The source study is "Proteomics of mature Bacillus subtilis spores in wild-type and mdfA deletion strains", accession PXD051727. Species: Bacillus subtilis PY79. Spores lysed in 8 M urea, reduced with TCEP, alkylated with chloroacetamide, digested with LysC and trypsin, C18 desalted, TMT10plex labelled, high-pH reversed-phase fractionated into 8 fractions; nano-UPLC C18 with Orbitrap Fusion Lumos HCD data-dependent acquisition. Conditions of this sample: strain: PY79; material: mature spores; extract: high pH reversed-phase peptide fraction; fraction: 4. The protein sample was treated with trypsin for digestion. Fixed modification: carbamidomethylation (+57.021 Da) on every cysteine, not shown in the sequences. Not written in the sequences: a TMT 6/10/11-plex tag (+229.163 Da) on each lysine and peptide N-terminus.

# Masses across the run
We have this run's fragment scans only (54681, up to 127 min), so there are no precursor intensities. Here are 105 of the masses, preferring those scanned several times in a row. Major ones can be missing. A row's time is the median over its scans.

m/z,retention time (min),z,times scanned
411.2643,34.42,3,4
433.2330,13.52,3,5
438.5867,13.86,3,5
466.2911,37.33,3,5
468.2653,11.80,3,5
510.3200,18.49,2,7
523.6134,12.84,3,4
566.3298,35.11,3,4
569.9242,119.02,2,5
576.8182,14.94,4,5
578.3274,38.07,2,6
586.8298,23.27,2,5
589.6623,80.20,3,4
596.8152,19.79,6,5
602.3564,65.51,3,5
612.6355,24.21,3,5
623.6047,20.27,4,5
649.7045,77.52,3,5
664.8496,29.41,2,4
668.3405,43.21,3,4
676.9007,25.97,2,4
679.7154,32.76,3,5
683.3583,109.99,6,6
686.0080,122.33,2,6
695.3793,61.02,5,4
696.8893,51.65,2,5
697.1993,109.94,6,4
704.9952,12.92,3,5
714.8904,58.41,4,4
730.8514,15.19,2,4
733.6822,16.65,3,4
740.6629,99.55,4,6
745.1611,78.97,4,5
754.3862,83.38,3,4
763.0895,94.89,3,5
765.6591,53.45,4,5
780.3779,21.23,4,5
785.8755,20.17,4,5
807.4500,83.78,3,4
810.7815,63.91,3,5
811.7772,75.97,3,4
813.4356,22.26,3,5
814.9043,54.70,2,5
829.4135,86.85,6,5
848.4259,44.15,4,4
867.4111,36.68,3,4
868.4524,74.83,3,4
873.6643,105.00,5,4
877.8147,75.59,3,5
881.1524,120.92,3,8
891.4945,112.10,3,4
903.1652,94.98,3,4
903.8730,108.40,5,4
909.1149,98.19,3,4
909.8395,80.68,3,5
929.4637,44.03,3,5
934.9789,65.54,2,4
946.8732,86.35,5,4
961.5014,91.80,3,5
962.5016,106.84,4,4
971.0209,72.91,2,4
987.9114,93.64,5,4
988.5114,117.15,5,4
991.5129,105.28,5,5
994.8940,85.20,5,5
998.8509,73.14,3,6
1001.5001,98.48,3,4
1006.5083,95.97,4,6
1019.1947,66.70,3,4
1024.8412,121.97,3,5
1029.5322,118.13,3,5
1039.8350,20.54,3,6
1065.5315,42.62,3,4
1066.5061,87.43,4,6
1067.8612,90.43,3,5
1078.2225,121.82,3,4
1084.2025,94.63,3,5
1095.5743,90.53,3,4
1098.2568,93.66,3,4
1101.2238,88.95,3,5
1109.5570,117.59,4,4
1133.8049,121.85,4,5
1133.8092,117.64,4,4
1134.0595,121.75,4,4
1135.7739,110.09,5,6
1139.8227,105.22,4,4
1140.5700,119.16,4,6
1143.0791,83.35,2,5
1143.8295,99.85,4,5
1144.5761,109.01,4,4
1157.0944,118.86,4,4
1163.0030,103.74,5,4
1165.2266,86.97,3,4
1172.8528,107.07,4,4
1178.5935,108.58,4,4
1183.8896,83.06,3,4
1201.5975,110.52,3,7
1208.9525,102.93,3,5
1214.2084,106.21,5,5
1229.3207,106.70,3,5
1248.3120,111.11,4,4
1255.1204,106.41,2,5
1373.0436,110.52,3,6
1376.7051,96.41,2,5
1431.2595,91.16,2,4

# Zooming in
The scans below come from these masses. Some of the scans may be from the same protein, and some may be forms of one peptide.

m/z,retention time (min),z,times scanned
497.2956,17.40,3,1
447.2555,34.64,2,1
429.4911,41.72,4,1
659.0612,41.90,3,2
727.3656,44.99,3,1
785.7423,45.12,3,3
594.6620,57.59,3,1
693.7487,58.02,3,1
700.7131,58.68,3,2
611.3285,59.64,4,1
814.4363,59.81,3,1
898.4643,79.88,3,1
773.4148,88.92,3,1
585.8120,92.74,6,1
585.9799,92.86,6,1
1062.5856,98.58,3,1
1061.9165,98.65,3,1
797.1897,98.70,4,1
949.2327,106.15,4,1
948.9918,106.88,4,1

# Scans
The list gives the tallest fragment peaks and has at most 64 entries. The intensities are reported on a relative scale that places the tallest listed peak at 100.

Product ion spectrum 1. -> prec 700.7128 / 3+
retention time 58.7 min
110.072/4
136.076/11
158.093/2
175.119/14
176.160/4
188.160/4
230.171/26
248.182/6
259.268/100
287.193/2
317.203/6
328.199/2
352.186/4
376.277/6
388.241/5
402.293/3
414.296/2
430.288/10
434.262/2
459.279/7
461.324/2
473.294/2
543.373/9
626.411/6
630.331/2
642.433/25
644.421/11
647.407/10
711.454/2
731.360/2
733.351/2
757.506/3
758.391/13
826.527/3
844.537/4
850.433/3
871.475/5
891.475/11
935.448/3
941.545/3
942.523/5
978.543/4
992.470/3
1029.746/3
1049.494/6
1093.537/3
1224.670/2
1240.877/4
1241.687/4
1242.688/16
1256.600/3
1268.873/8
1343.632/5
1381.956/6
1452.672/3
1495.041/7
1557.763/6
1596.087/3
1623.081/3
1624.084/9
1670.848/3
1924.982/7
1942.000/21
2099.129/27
Candidate: SLLTLSYSDEDKDR
Certainty: secure, 99%
Also possible: -
Ions assigned: 175.12 = y1 +R, 647.41 = y3 +KD, 891.48 = y5 +ED, 1093.54 = y7 +SD, 1256.60 = y8 +Y, 1343.63 = y9 +S, 1557.76 = y11 +TL, 1670.85 = y12 +L, 317.20 = b1 +S, 430.29 = b2 +L, 543.37 = b3 +L, 644.42 = b4 +T, 757.51 = b5 +L, 844.54 = b6 +S, 158.09 = y1-NH3, 626.41 = b4-H2O, 826.53 = b6-H2O, 402.29 = a2, 136.08 = immonium Y, 230.17 = intact tag
Another precursor seems to contribute: KNKPILLEVEPVDEDDTDTEKR (5+), giving 978.54 = y6, 1268.87 = b5, 1381.96 = b6, 1452.67 = y10, 1495.04 = b7, 1624.08 = b8

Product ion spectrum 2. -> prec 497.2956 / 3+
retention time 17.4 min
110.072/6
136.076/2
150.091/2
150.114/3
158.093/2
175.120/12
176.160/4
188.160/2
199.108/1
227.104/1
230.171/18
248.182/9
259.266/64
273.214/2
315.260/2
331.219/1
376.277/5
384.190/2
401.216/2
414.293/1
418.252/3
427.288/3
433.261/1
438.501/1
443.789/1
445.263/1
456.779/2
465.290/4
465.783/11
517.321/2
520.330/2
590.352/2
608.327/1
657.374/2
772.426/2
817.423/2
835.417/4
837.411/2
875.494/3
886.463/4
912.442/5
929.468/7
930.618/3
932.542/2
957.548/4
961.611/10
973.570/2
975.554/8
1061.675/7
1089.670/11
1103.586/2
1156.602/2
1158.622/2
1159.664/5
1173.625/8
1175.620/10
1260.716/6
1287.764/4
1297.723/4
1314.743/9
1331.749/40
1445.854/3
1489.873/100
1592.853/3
Candidate: TSVSKQPER
Certainty: probable, 90%
Also possible: -
Ions assigned: 175.12 = y1 +R, 401.22 = y3 +PE, 973.57 = y6 +SKQ, 1159.66 = y8 +SV, 331.22 = b1 +T, 418.25 = b2 +S, 517.32 = b3 +V, 961.61 = b5 +SK, 1089.67 = b6 +Q, 158.09 = y1-NH3, 384.19 = y3-NH3, 1061.68 = a6, 1489.87 = p, 230.17 = intact tag

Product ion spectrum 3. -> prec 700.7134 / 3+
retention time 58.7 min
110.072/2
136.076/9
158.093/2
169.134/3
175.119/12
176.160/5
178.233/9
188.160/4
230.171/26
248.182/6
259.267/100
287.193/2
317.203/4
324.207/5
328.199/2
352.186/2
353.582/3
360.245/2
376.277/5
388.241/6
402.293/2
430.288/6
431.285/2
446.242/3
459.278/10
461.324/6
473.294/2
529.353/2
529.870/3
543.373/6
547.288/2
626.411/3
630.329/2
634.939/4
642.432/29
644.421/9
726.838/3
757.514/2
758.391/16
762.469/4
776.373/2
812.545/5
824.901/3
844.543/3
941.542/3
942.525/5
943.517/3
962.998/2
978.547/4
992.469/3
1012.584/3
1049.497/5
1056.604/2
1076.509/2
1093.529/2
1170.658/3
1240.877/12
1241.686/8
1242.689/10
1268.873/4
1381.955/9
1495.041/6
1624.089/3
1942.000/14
The same precursor as scan 1 and at about the same time. Recurring here: that scan's b1, b2, b3, b4, b6, y1 and y7.
Candidate: SLLTLSYSDEDKDR
Certainty: secure, 99%
Also possible: -
Ions assigned: 175.12 = y1 +R, 324.21 = y3++ +KD, 446.24 = y5++ +ED, 1093.53 = y7 +SD, 317.20 = b1 +S, 430.29 = b2 +L, 543.37 = b3 +L, 644.42 = b4 +T, 844.54 = b6 +LS, 158.09 = y1-NH3, 1076.51 = y7-NH3, 626.41 = b4-H2O, 402.29 = a2, 136.08 = immonium Y, 230.17 = intact tag
Another precursor seems to contribute: KNKPILLEVEPVDEDDTDTEKR (5+), giving 762.47 = y4, 978.55 = y6, 1268.87 = b5, 1381.96 = b6, 1495.04 = b7, 1624.09 = b8

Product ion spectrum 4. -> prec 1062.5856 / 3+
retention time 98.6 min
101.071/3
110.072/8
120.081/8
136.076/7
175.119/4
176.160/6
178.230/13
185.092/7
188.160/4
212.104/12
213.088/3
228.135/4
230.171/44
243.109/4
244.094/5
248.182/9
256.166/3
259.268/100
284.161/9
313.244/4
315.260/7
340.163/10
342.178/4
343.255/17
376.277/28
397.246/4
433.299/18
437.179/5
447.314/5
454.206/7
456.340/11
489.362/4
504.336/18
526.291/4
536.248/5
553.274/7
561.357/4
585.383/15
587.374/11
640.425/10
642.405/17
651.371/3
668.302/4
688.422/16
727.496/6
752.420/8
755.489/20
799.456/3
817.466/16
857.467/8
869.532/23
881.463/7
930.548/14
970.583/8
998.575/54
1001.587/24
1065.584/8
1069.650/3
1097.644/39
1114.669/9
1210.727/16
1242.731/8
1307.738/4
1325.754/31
Candidate: IIEGLNEVIDPNQNVQIALETM[Oxidation]AGK via the M+2 peak
Certainty: probable, 90%
Also possible: -
Ions assigned: 376.28 = y1 +K, 433.30 = y2 +G, 504.34 = y3 +A, 651.37 = y4 +M[Oxidation], 752.42 = y5 +T, 881.46 = y6 +E, 1065.58 = y8 +AL, 343.26 = b1 +I, 456.34 = b2 +I, 585.38 = b3 +E, 642.41 = b4 +G, 755.49 = b5 +L, 869.53 = b6 +N, 998.58 = b7 +E, 1097.64 = b8 +V, 1210.73 = b9 +I, 1325.75 = b10 +D, 587.37 = y4-CH4SO, 688.42 = y5-CH4SO, 817.47 = y6-CH4SO, 930.55 = y7-CH4SO, 1001.59 = y8-CH4SO, 1114.67 = y9-CH4SO, 1242.73 = y10-CH4SO, 1307.74 = b10-H2O, 315.26 = a1, 727.50 = a5, 970.58 = a7, 1069.65 = a8, 185.09 = internal DP-CO, 212.10 = internal PN, 213.09 = internal DP, 228.14 = internal LN, 243.11 = internal NQ, 244.09 = internal NE, 340.16 = internal PNQ, 342.18 = internal QNV, 454.21 = internal PNQN, 553.27 = internal PNQNV, 101.07 = immonium Q, 230.17 = intact tag

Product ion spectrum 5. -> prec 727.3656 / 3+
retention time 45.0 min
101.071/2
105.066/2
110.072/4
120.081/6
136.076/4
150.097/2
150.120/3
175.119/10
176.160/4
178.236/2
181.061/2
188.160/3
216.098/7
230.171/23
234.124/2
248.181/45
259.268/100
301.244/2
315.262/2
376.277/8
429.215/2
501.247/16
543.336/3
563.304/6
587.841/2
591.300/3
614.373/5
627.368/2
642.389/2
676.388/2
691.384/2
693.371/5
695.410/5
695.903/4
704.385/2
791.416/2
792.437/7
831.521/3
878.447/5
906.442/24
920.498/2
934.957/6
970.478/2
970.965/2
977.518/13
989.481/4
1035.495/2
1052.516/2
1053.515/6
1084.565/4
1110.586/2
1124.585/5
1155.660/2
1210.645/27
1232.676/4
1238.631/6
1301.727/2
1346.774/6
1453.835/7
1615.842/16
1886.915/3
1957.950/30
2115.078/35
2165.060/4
Candidate: Q[Ammonia-loss]YSLSDM[Oxidation]PGKDYYR
Certainty: outside chance, 35%
Also possible: -
Ions assigned: 175.12 = y1 +R, 501.25 = y3 +YY, 591.30 = b3 +Q[Ammonia-loss]YS, 704.39 = b4 +L, 791.42 = b5 +S, 906.44 = b6 +D, 1110.59 = y7-NH3, 1210.65 = y8-CH4SO, 989.48 = b7-CH4SO, 1615.84 = b11-CH4SO, 563.30 = a3, 676.39 = a4, 878.45 = a6, 136.08 = immonium Y, 230.17 = intact tag

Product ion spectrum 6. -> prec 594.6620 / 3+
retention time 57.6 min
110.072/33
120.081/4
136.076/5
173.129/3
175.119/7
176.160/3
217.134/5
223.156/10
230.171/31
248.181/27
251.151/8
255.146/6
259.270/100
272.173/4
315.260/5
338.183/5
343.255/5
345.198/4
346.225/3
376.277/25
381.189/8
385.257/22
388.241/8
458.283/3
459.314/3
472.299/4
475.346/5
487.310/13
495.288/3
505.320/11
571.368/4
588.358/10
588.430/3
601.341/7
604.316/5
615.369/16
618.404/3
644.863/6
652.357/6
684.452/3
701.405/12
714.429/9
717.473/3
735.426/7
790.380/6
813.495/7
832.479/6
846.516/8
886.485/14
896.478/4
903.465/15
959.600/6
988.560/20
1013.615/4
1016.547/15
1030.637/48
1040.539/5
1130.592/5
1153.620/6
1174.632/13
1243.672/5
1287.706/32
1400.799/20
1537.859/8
Candidate: SAVQVGDPFM[Oxidation]EK
Certainty: probable, 90%
Also possible: -
Ions assigned: 376.28 = y1 +K, 505.32 = y2 +E, 652.36 = y3 +M[Oxidation], 896.48 = y5 +PF, 388.24 = b2 +SA, 487.31 = b3 +V, 615.37 = b4 +Q, 886.49 = b7 +VGD, 588.36 = y3-CH4SO, 735.43 = y4-CH4SO, 832.48 = y5-CH4SO, 459.31 = a3, 120.08 = immonium F, 230.17 = intact tag

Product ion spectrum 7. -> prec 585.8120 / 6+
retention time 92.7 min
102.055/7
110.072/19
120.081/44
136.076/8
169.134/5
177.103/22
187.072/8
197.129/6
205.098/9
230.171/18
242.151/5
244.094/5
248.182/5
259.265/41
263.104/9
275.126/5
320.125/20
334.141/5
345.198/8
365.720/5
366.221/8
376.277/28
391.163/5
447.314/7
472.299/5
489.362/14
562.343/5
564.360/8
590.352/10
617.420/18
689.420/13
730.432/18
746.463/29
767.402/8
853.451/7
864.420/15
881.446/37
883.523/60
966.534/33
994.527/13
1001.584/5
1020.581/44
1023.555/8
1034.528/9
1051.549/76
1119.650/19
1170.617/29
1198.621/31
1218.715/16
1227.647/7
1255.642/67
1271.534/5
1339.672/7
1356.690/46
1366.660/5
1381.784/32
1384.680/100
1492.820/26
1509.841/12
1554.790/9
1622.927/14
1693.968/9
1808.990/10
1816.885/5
Candidate: DRHENIGFGEIGFDALQYVVHHEQLK
Certainty: secure, 99%
Also possible: -
Ions assigned: 376.28 = y1 +K, 489.36 = y2 +L, 617.42 = y3 +Q, 746.46 = y4 +E, 883.52 = y5 +H, 1020.58 = y6 +H, 1119.65 = y7 +V, 1218.72 = y8 +V, 1381.78 = y9 +Y, 1509.84 = y10 +Q, 1622.93 = y11 +L, 1693.97 = y12 +A, 1808.99 = y13 +D, 345.20 = b1 +D, 767.40 = b4 +RHE, 881.45 = b5 +N, 994.53 = b6 +I, 1051.55 = b7 +G, 1198.62 = b8 +F, 1255.64 = b9 +G, 1384.68 = b10 +E, 1554.79 = b12 +IG, 1816.89 = b14 +FD, 1492.82 = y10-NH3, 242.15 = b2-H2O++, 864.42 = b5-NH3, 1034.53 = b7-NH3, 853.45 = a5, 966.53 = a6, 1023.56 = a7, 1227.65 = a9, 1356.69 = a10, 1170.62 = p+++, 177.10 = internal GF-CO, 187.07 = internal GE, 205.10 = internal GF, 244.09 = internal EN, 263.10 = internal FD, 275.13 = internal HH, 320.13 = internal GFD, 334.14 = internal FGE, 391.16 = internal GFGE, 102.06 = immonium E, 110.07 = immonium H, 120.08 = immonium F, 136.08 = immonium Y, 230.17 = intact tag

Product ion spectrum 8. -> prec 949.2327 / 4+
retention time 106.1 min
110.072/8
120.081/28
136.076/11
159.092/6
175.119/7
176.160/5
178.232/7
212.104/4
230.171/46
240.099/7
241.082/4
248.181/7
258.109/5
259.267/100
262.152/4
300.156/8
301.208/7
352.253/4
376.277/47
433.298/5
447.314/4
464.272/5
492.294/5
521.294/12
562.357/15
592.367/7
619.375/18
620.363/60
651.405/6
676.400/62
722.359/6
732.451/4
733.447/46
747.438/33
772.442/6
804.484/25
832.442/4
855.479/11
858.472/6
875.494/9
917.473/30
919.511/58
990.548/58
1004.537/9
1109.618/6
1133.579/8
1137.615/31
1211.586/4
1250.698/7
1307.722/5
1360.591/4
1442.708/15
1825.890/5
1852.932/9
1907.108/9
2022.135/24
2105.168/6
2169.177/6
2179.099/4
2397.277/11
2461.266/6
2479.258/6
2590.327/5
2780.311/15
Candidate: AYGVIADAFIGIEKDM[Oxidation]YEQ[Deamidated]AEEQAGGWK
Certainty: uncertain, 60%
Also possible: AYGVIADAFIGIEKDM[Oxidation]YEQAEEQAGGWK via the M+1 peak - outside chance, 30%
Ions assigned for the first candidate: 376.28 = y1 +K, 562.36 = y2 +W, 619.38 = y3 +G, 676.40 = y4 +G, 747.44 = y5 +A, 875.49 = y6 +Q, 1004.54 = y7 +E, 1133.58 = y8 +E, 301.21 = b1 +A, 464.27 = b2 +Y, 521.29 = b3 +G, 620.36 = b4 +V, 733.45 = b5 +I, 804.48 = b6 +A, 919.51 = b7 +D, 990.55 = b8 +A, 1137.62 = b9 +F, 1250.70 = b10 +I, 1307.72 = b11 +G, 1907.11 = b14 +IEK, 2022.14 = b15 +D, 2169.18 = b16 +M[Oxidation], 2461.27 = b18 +YE, 2590.33 = b19 +Q[Deamidated], 858.47 = y6-NH3, 2105.17 = b16-CH4SO, 2397.28 = b18-CH4SO, 592.37 = a4, 1109.62 = a9, 240.10 = internal EQ-H2O, 258.11 = internal EQ, 300.16 = internal IAD, 120.08 = immonium F, 136.08 = immonium Y, 159.09 = immonium W, 230.17 = intact tag

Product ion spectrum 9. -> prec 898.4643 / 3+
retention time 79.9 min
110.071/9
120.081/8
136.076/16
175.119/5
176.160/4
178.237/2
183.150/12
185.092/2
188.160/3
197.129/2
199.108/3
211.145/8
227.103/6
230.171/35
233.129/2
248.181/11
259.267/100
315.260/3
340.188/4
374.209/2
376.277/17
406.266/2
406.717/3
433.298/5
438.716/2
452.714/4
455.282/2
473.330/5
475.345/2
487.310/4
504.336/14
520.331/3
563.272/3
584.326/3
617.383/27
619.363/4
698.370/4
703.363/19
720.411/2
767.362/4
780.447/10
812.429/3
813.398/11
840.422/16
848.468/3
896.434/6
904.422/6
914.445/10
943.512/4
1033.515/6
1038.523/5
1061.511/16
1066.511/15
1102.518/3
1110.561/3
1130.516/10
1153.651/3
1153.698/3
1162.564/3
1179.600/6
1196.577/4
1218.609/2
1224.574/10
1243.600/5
Candidate: M[Oxidation]FQDHPELLNIFNQTN[Deamidated]QK via the M+1 peak
Certainty: uncertain, 45%
Also possible: M[Oxidation]FQDHPELLNIFN[Deamidated]QTN[Deamidated]QK - outside chance, 35%
Ions assigned for the first candidate: 376.28 = y1 +K, 504.34 = y2 +Q, 619.36 = y3 +N[Deamidated], 720.41 = y4 +T, 848.47 = y5 +Q, 767.36 = b4, 904.42 = b5 +H, 452.71 = b5++, 1130.52 = b7 +PE, 1243.60 = b8 +L, 487.31 = y2-NH3, 703.36 = b4-CH4SO, 840.42 = b5-CH4SO, 1066.51 = b7-CH4SO, 1179.60 = b8-CH4SO, 914.45 = b13-NH3++, 1102.52 = a7, 110.07 = immonium H, 120.08 = immonium F, 230.17 = intact tag

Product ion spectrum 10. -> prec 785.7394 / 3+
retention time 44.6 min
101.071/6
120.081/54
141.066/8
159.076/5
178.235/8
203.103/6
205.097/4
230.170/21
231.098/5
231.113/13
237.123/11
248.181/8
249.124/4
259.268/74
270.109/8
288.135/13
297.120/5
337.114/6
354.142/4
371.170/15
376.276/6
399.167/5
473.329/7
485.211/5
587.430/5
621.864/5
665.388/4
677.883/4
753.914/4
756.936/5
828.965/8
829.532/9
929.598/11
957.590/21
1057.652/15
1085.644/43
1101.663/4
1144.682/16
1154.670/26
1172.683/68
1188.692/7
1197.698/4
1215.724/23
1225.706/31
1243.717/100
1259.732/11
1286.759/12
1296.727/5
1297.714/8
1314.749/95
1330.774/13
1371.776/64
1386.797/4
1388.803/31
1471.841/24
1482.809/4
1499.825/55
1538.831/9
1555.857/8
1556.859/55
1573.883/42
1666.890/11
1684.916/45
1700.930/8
Candidate: no reliable match

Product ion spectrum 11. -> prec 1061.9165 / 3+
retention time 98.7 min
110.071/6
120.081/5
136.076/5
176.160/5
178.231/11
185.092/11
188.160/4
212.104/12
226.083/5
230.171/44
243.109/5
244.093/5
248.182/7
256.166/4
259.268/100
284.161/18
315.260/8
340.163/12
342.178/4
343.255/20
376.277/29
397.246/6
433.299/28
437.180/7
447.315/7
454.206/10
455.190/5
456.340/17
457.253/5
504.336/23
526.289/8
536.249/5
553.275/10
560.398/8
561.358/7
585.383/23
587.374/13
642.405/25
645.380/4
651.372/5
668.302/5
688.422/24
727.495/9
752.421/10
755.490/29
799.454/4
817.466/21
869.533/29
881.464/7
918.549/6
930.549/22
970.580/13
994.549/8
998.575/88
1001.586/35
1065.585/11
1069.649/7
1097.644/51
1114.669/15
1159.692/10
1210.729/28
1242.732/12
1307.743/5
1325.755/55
Candidate: IIEGLNEVIDPNQNVQIALETM[Oxidation]AGK
Certainty: secure, 99%
Also possible: -
Ions assigned: 376.28 = y1 +K, 433.30 = y2 +G, 504.34 = y3 +A, 651.37 = y4 +M[Oxidation], 752.42 = y5 +T, 881.46 = y6 +E, 994.55 = y7 +L, 1065.59 = y8 +A, 343.26 = b1 +I, 456.34 = b2 +I, 585.38 = b3 +E, 642.41 = b4 +G, 755.49 = b5 +L, 869.53 = b6 +N, 998.58 = b7 +E, 1097.64 = b8 +V, 1210.73 = b9 +I, 1325.76 = b10 +D, 587.37 = y4-CH4SO, 688.42 = y5-CH4SO, 817.47 = y6-CH4SO, 930.55 = y7-CH4SO, 1001.59 = y8-CH4SO, 1114.67 = y9-CH4SO, 1242.73 = y10-CH4SO, 1307.74 = b10-H2O, 315.26 = a1, 727.50 = a5, 970.58 = a7, 1069.65 = a8, 212.10 = internal PN, 226.08 = internal NE-H2O, 243.11 = internal NQ, 244.09 = internal NE, 340.16 = internal PNQ, 342.18 = internal QNV, 454.21 = internal PNQN, 455.19 = internal DPNQ, 553.28 = internal PNQNV, 230.17 = intact tag

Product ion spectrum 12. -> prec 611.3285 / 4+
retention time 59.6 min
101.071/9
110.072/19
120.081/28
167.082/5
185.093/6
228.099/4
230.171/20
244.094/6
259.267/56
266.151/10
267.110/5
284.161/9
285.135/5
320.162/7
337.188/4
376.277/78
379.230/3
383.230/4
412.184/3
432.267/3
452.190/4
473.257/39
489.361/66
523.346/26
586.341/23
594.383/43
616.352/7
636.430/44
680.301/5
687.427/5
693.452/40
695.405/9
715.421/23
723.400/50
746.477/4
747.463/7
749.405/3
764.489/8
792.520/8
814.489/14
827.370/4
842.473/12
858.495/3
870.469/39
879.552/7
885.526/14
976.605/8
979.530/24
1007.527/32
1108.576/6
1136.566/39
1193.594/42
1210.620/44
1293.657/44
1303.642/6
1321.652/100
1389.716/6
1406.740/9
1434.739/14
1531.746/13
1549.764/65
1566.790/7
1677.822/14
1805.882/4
Candidate: AGDLHFHEGQIDQQFLK via the M+1 peak
Certainty: secure, 98%
Also possible: -
Ions assigned: 376.28 = y1 +K, 489.36 = y2 +L, 636.43 = y3 +F, 764.49 = y4 +Q, 473.26 = b3 +AGD, 586.34 = b4 +L, 723.40 = b5 +H, 870.47 = b6 +F, 1007.53 = b7 +H, 1136.57 = b8 +E, 1193.59 = b9 +G, 1321.65 = b10 +Q, 1434.74 = b11 +I, 1549.76 = b12 +D, 1677.82 = b13 +Q, 1805.88 = b14 +Q, 746.48 = y4-H2O, 747.46 = y4-NH3, 616.35 = y8-NH3++, 1303.64 = b10-H2O, 1531.75 = b12-H2O, 695.41 = a5, 842.47 = a6, 979.53 = a7, 1108.58 = a8, 1293.66 = a10, 1406.74 = a11, 244.09 = internal DQ, 267.11 = internal HE, 285.14 = internal HF, 452.19 = internal HEGQ, 101.07 = immonium Q, 110.07 = immonium H, 120.08 = immonium F, 230.17 = intact tag

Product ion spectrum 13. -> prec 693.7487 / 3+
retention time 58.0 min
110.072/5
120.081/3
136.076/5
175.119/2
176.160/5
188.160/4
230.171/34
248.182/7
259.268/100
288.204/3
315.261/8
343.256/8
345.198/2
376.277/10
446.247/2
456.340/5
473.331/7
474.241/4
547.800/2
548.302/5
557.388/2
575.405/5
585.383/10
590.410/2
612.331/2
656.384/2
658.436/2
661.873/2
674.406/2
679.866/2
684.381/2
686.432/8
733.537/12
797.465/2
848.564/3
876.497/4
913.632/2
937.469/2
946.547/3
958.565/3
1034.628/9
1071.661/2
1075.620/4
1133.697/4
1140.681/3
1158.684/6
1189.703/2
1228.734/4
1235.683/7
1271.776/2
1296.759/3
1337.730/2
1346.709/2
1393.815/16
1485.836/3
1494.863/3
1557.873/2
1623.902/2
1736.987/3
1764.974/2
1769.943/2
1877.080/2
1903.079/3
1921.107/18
Candidate: ILETPYVGEDKK
Certainty: secure, 99%
Also possible: -
Ions assigned: 376.28 = y1 +K, 733.54 = y2 +K, 848.56 = y3 +D, 1034.63 = y5 +GE, 1133.70 = y6 +V, 1296.76 = y7 +Y, 1393.82 = y8 +P, 1494.86 = y9 +T, 1623.90 = y10 +E, 1736.99 = y11 +L, 343.26 = b1 +I, 456.34 = b2 +L, 585.38 = b3 +E, 686.43 = b4 +T, 946.55 = b6 +PY, 1346.71 = b10, 315.26 = a1, 557.39 = a3, 658.44 = a4, 136.08 = immonium Y, 230.17 = intact tag

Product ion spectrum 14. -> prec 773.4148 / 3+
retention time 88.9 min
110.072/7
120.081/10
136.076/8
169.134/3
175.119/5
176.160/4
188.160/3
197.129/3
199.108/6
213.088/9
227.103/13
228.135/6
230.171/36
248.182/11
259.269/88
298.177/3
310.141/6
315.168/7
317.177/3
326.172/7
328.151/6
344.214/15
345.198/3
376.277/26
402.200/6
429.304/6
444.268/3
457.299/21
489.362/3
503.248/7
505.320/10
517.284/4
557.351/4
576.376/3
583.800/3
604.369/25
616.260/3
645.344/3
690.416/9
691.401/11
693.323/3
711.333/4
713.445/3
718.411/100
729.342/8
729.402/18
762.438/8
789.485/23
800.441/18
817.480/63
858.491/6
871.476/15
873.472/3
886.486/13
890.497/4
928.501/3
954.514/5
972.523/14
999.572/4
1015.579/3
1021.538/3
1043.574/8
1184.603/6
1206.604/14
Candidate: DVLGDAATPDIMQAWEK
Certainty: probable, 90%
Also possible: -
Ions assigned: 376.28 = y1 +K, 505.32 = y2 +E, 691.40 = y3 +W, 762.44 = y4 +A, 890.50 = y5 +Q, 1021.54 = y6 +M, 345.20 = b1 +D, 444.27 = b2 +V, 557.35 = b3 +L, 729.40 = b5 +GD, 800.44 = b6 +A, 871.48 = b7 +A, 972.52 = b8 +T, 1184.60 = b10 +PD, 873.47 = y5-NH3, 954.51 = b8-H2O, 230.17 = intact tag

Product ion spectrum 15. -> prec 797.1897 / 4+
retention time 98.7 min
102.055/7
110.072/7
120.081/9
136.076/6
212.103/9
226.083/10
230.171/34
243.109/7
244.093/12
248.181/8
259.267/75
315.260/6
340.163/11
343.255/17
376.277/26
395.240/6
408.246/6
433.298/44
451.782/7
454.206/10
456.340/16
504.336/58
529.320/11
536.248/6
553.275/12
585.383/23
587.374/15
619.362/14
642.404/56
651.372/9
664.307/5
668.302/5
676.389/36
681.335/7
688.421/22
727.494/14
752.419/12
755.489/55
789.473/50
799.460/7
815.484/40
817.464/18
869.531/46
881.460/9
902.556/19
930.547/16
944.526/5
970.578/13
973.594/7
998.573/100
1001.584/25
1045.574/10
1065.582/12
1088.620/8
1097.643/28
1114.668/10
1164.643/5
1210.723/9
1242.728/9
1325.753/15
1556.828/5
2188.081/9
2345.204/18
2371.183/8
Candidate: IIEGLNEVIDPNQNVQIALETM[Oxidation]AGK via the M+2 peak
Certainty: probable, 85%
Also possible: IIEGLNEVIDPNQN[Deamidated]VQIALETM[Oxidation]AGK via the M+1 peak - outside chance, 5%; IIEGLNEVIDPN[Deamidated]QNVQIALETM[Oxidation]AGK via the M+1 peak - outside chance, 5%
Ions assigned for the first candidate: 376.28 = y1 +K, 433.30 = y2 +G, 504.34 = y3 +A, 651.37 = y4 +M[Oxidation], 752.42 = y5 +T, 881.46 = y6 +E, 1065.58 = y8 +AL, 343.26 = b1 +I, 456.34 = b2 +I, 585.38 = b3 +E, 642.40 = b4 +G, 755.49 = b5 +L, 869.53 = b6 +N, 998.57 = b7 +E, 1097.64 = b8 +V, 1210.72 = b9 +I, 1325.75 = b10 +D, 587.37 = y4-CH4SO, 688.42 = y5-CH4SO, 817.46 = y6-CH4SO, 930.55 = y7-CH4SO, 1001.58 = y8-CH4SO, 1114.67 = y9-CH4SO, 1242.73 = y10-CH4SO, 315.26 = a1, 727.49 = a5, 970.58 = a7, 212.10 = internal PN, 226.08 = internal NE-H2O, 243.11 = internal NQ, 244.09 = internal NE, 340.16 = internal PNQ, 454.21 = internal PNQN, 553.28 = internal PNQNV, 681.34 = internal PNQNVQ, 102.06 = immonium E, 230.17 = intact tag

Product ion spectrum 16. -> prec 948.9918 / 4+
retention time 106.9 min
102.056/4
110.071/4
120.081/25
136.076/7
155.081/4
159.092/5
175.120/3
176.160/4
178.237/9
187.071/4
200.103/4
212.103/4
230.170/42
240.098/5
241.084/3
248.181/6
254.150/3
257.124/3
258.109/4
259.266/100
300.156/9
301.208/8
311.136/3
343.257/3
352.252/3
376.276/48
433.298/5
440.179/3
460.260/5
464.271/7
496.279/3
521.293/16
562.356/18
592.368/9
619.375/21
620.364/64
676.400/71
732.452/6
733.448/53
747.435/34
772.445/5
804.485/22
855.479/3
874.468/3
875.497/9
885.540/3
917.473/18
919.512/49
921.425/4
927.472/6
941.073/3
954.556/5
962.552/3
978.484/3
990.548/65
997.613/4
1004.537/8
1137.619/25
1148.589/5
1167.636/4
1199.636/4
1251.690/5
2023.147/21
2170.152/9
Candidate: AYGVIADAFIGIEKDM[Oxidation]YEQAEEQAGGWK
Certainty: secure, 99%
Also possible: -
Ions assigned: 376.28 = y1 +K, 562.36 = y2 +W, 619.38 = y3 +G, 676.40 = y4 +G, 747.44 = y5 +A, 875.50 = y6 +Q, 1004.54 = y7 +E, 301.21 = b1 +A, 464.27 = b2 +Y, 521.29 = b3 +G, 620.36 = b4 +V, 733.45 = b5 +I, 804.49 = b6 +A, 919.51 = b7 +D, 990.55 = b8 +A, 1137.62 = b9 +F, 592.37 = a4, 962.55 = a8, 187.07 = internal AD, 200.10 = internal QA, 240.10 = internal EQ-H2O, 257.12 = internal QAG, 258.11 = internal EQ, 300.16 = internal IAD, 102.06 = immonium E, 120.08 = immonium F, 136.08 = immonium Y, 159.09 = immonium W, 230.17 = intact tag

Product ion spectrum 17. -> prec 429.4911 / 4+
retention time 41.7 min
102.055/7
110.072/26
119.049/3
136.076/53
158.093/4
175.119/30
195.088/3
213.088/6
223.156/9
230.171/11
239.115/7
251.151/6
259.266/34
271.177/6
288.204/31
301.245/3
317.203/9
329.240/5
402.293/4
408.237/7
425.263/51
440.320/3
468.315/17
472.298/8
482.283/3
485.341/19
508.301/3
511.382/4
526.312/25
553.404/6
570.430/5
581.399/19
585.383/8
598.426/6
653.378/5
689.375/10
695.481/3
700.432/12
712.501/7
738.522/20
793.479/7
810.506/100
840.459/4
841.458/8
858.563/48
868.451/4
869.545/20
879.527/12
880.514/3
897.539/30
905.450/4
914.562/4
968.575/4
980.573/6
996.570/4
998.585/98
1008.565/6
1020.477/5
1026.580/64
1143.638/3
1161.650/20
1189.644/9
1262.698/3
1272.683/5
Candidate: VRIPDSEYTHIR
Certainty: secure, 99%
Also possible: -
Ions assigned: 175.12 = y1 +R, 288.20 = y2 +I, 425.26 = y3 +H, 526.31 = y4 +T, 689.38 = y5 +Y, 905.45 = y7 +SE, 1020.48 = y8 +D, 329.24 = b1 +V, 485.34 = b2 +R, 598.43 = b3 +I, 695.48 = b4 +P, 810.51 = b5 +D, 897.54 = b6 +S, 1026.58 = b7 +E, 1189.64 = b8 +Y, 158.09 = y1-NH3, 271.18 = y2-NH3, 408.24 = y3-NH3, 508.30 = y4-H2O, 468.32 = b2-NH3, 581.40 = b3-NH3, 793.48 = b5-NH3, 879.53 = b6-H2O, 880.51 = b6-NH3, 1008.57 = b7-H2O, 1272.68 = b9-H2O, 301.25 = a1, 570.43 = a3, 869.55 = a6, 998.59 = a7, 1161.65 = a8, 213.09 = internal PD, 223.16 = internal HI-CO, 239.12 = internal TH, 251.15 = internal HI, 102.06 = immonium E, 110.07 = immonium H, 136.08 = immonium Y, 230.17 = intact tag

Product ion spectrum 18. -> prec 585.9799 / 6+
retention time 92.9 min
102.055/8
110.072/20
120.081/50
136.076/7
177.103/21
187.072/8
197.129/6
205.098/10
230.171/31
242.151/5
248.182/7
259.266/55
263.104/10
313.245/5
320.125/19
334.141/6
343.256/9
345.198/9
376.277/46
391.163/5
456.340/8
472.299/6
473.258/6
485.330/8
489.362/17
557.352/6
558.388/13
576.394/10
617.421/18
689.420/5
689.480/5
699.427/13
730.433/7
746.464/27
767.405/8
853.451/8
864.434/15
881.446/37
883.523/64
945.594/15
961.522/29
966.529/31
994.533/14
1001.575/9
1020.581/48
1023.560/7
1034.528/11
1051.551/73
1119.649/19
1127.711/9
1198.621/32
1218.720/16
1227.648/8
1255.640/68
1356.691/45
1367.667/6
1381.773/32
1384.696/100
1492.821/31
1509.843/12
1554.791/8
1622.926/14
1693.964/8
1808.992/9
Candidate: DRHENIGFGEIGFDALQYVVHHEQLK via the M+1 peak
Certainty: secure, 99%
Also possible: -
Ions assigned: 376.28 = y1 +K, 489.36 = y2 +L, 617.42 = y3 +Q, 746.46 = y4 +E, 883.52 = y5 +H, 1020.58 = y6 +H, 1119.65 = y7 +V, 1218.72 = y8 +V, 1381.77 = y9 +Y, 1509.84 = y10 +Q, 1622.93 = y11 +L, 1693.96 = y12 +A, 1808.99 = y13 +D, 345.20 = b1 +D, 767.41 = b4 +RHE, 881.45 = b5 +N, 994.53 = b6 +I, 1051.55 = b7 +G, 1198.62 = b8 +F, 1255.64 = b9 +G, 1384.70 = b10 +E, 1554.79 = b12 +IG, 1492.82 = y10-NH3, 242.15 = b2-H2O++, 1034.53 = b7-NH3, 1367.67 = b10-NH3, 853.45 = a5, 966.53 = a6, 1023.56 = a7, 1227.65 = a9, 1356.69 = a10, 177.10 = internal GF-CO, 187.07 = internal GE, 205.10 = internal GF, 263.10 = internal FD, 320.13 = internal GFD, 334.14 = internal FGE, 391.16 = internal GFGE, 102.06 = immonium E, 110.07 = immonium H, 120.08 = immonium F, 136.08 = immonium Y, 230.17 = intact tag

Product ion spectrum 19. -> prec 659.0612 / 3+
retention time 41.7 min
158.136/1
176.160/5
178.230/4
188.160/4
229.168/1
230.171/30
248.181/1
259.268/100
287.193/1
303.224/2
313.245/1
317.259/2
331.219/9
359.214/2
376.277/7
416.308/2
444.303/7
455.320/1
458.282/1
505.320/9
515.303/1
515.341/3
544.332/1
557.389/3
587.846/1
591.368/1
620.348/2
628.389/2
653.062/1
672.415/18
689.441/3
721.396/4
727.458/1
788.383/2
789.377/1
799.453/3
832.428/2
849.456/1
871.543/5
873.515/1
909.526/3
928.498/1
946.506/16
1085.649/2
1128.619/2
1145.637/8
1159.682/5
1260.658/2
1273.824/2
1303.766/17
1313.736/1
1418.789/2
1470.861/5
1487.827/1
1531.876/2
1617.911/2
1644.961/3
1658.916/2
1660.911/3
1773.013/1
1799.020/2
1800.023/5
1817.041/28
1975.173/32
Candidate: TIIDKPQTDEK
Certainty: secure, 99%
Also possible: -
Ions assigned: 376.28 = y1 +K, 505.32 = y2 +E, 620.35 = y3 +D, 721.40 = y4 +T, 849.46 = y5 +Q, 946.51 = y6 +P, 1303.77 = y7 +K, 1418.79 = y8 +D, 1531.88 = y9 +I, 1644.96 = y10 +I, 331.22 = b1 +T, 444.30 = b2 +I, 557.39 = b3 +I, 672.42 = b4 +D, 515.34 = b5++ +K, 1470.86 = b9, 832.43 = y5-NH3, 928.50 = y6-H2O, 303.22 = a1, 416.31 = a2, 653.06 = p-H2O+++, 1975.17 = p, 230.17 = intact tag
Another precursor seems to contribute: EVGIVTNK (2+), giving 458.28 = b2, 515.30 = b3, 591.37 = y3, 628.39 = b4, 727.46 = b5

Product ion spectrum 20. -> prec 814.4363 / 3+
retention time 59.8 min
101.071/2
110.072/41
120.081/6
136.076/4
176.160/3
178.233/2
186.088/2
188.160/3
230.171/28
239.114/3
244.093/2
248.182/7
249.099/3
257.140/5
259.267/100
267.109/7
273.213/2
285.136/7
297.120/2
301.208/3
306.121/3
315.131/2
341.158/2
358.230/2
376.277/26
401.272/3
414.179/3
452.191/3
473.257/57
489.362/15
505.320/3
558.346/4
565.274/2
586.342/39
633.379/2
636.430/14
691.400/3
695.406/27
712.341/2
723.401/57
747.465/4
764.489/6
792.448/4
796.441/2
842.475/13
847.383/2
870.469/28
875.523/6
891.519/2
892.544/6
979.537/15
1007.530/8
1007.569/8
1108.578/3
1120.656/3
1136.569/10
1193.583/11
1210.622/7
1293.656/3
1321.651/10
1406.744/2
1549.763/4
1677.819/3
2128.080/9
Candidate: AGDLHFHEGQIDQQFLK
Certainty: secure, 99%
Also possible: -
Ions assigned: 376.28 = y1 +K, 489.36 = y2 +L, 636.43 = y3 +F, 764.49 = y4 +Q, 892.54 = y5 +Q, 1007.57 = y6 +D, 1120.66 = y7 +I, 301.21 = b1 +A, 358.23 = b2 +G, 473.26 = b3 +D, 586.34 = b4 +L, 723.40 = b5 +H, 870.47 = b6 +F, 1007.53 = b7 +H, 1136.57 = b8 +E, 1193.58 = b9 +G, 1321.65 = b10 +Q, 1549.76 = b12 +ID, 1677.82 = b13 +Q, 747.47 = y4-NH3, 875.52 = y5-NH3, 273.21 = a1, 558.35 = a4, 695.41 = a5, 842.48 = a6, 979.54 = a7, 1108.58 = a8, 1293.66 = a10, 186.09 = internal GQ, 239.11 = internal HE-CO, 244.09 = internal DQ, 249.10 = internal HE-H2O, 257.14 = internal HF-CO, 267.11 = internal HE, 285.14 = internal HF, 297.12 = internal EGQ-H2O, 315.13 = internal EGQ, 414.18 = internal FHE, 452.19 = internal HEGQ, 101.07 = immonium Q, 110.07 = immonium H, 120.08 = immonium F, 230.17 = intact tag

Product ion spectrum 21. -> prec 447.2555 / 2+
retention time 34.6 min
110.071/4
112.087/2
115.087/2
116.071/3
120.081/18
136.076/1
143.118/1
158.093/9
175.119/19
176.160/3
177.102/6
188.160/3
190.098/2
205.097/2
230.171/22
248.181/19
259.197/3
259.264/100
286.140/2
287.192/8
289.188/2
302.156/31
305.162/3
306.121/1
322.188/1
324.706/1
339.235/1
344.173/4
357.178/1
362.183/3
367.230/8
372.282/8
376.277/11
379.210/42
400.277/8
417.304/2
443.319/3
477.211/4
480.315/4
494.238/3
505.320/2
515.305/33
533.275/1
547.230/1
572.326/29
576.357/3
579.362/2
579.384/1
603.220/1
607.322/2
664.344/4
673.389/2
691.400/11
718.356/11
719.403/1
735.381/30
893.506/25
Candidate: unknown

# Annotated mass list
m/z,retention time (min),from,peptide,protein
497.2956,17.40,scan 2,TSVSKQPER,hmp
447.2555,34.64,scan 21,no label,-
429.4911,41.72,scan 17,VRIPDSEYTHIR,hmp
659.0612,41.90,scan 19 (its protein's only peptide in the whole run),TIIDKPQTDEK,gntK (rests on one peptide)
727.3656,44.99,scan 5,Q[Ammonia-loss]YSLSDM[Oxidation]PGKDYYR (only a guess),"hmp, if the peptide is right"
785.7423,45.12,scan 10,no label,-
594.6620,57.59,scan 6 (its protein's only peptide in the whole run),SAVQVGDPFM[Oxidation]EK,purL (rests on one peptide)
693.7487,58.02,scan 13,ILETPYVGEDKK,nfo
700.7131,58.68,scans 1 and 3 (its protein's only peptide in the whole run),SLLTLSYSDEDKDR,tuaF (rests on one peptide)
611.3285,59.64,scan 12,AGDLHFHEGQIDQQFLK via the M+1 peak,hmp
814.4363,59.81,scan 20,AGDLHFHEGQIDQQFLK,hmp
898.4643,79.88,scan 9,M[Oxidation]FQDHPELLNIFNQTN[Deamidated]QK via the M+1 peak (uncertain),hmp
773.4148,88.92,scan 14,DVLGDAATPDIMQAWEK,hmp
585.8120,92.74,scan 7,DRHENIGFGEIGFDALQYVVHHEQLK,nfo
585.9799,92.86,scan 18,DRHENIGFGEIGFDALQYVVHHEQLK via the M+1 peak,nfo
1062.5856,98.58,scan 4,IIEGLNEVIDPNQNVQIALETM[Oxidation]AGK via the M+2 peak,nfo
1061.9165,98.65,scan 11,IIEGLNEVIDPNQNVQIALETM[Oxidation]AGK,nfo
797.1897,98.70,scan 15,IIEGLNEVIDPNQNVQIALETM[Oxidation]AGK via the M+2 peak,nfo
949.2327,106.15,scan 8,AYGVIADAFIGIEKDM[Oxidation]YEQ[Deamidated]AEEQAGGWK (uncertain),hmp
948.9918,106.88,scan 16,AYGVIADAFIGIEKDM[Oxidation]YEQAEEQAGGWK,hmp

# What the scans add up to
- Scans 2, 8, 9, 12, 14, 16, 17 and 20: 6 peptides of Flavohemoprotein (hmp, P49852). These scans cover residues 32-49, 108-152, 195-206, 280-288 and 332-348 of its 399 residues. Scan 5 may belong here too.
- Scans 4, 7, 11, 13, 15 and 18: 3 peptides of Probable endonuclease 4 (nfo, P54476). These scans cover residues 126-150, 227-252 and 257-268 of its 297 residues.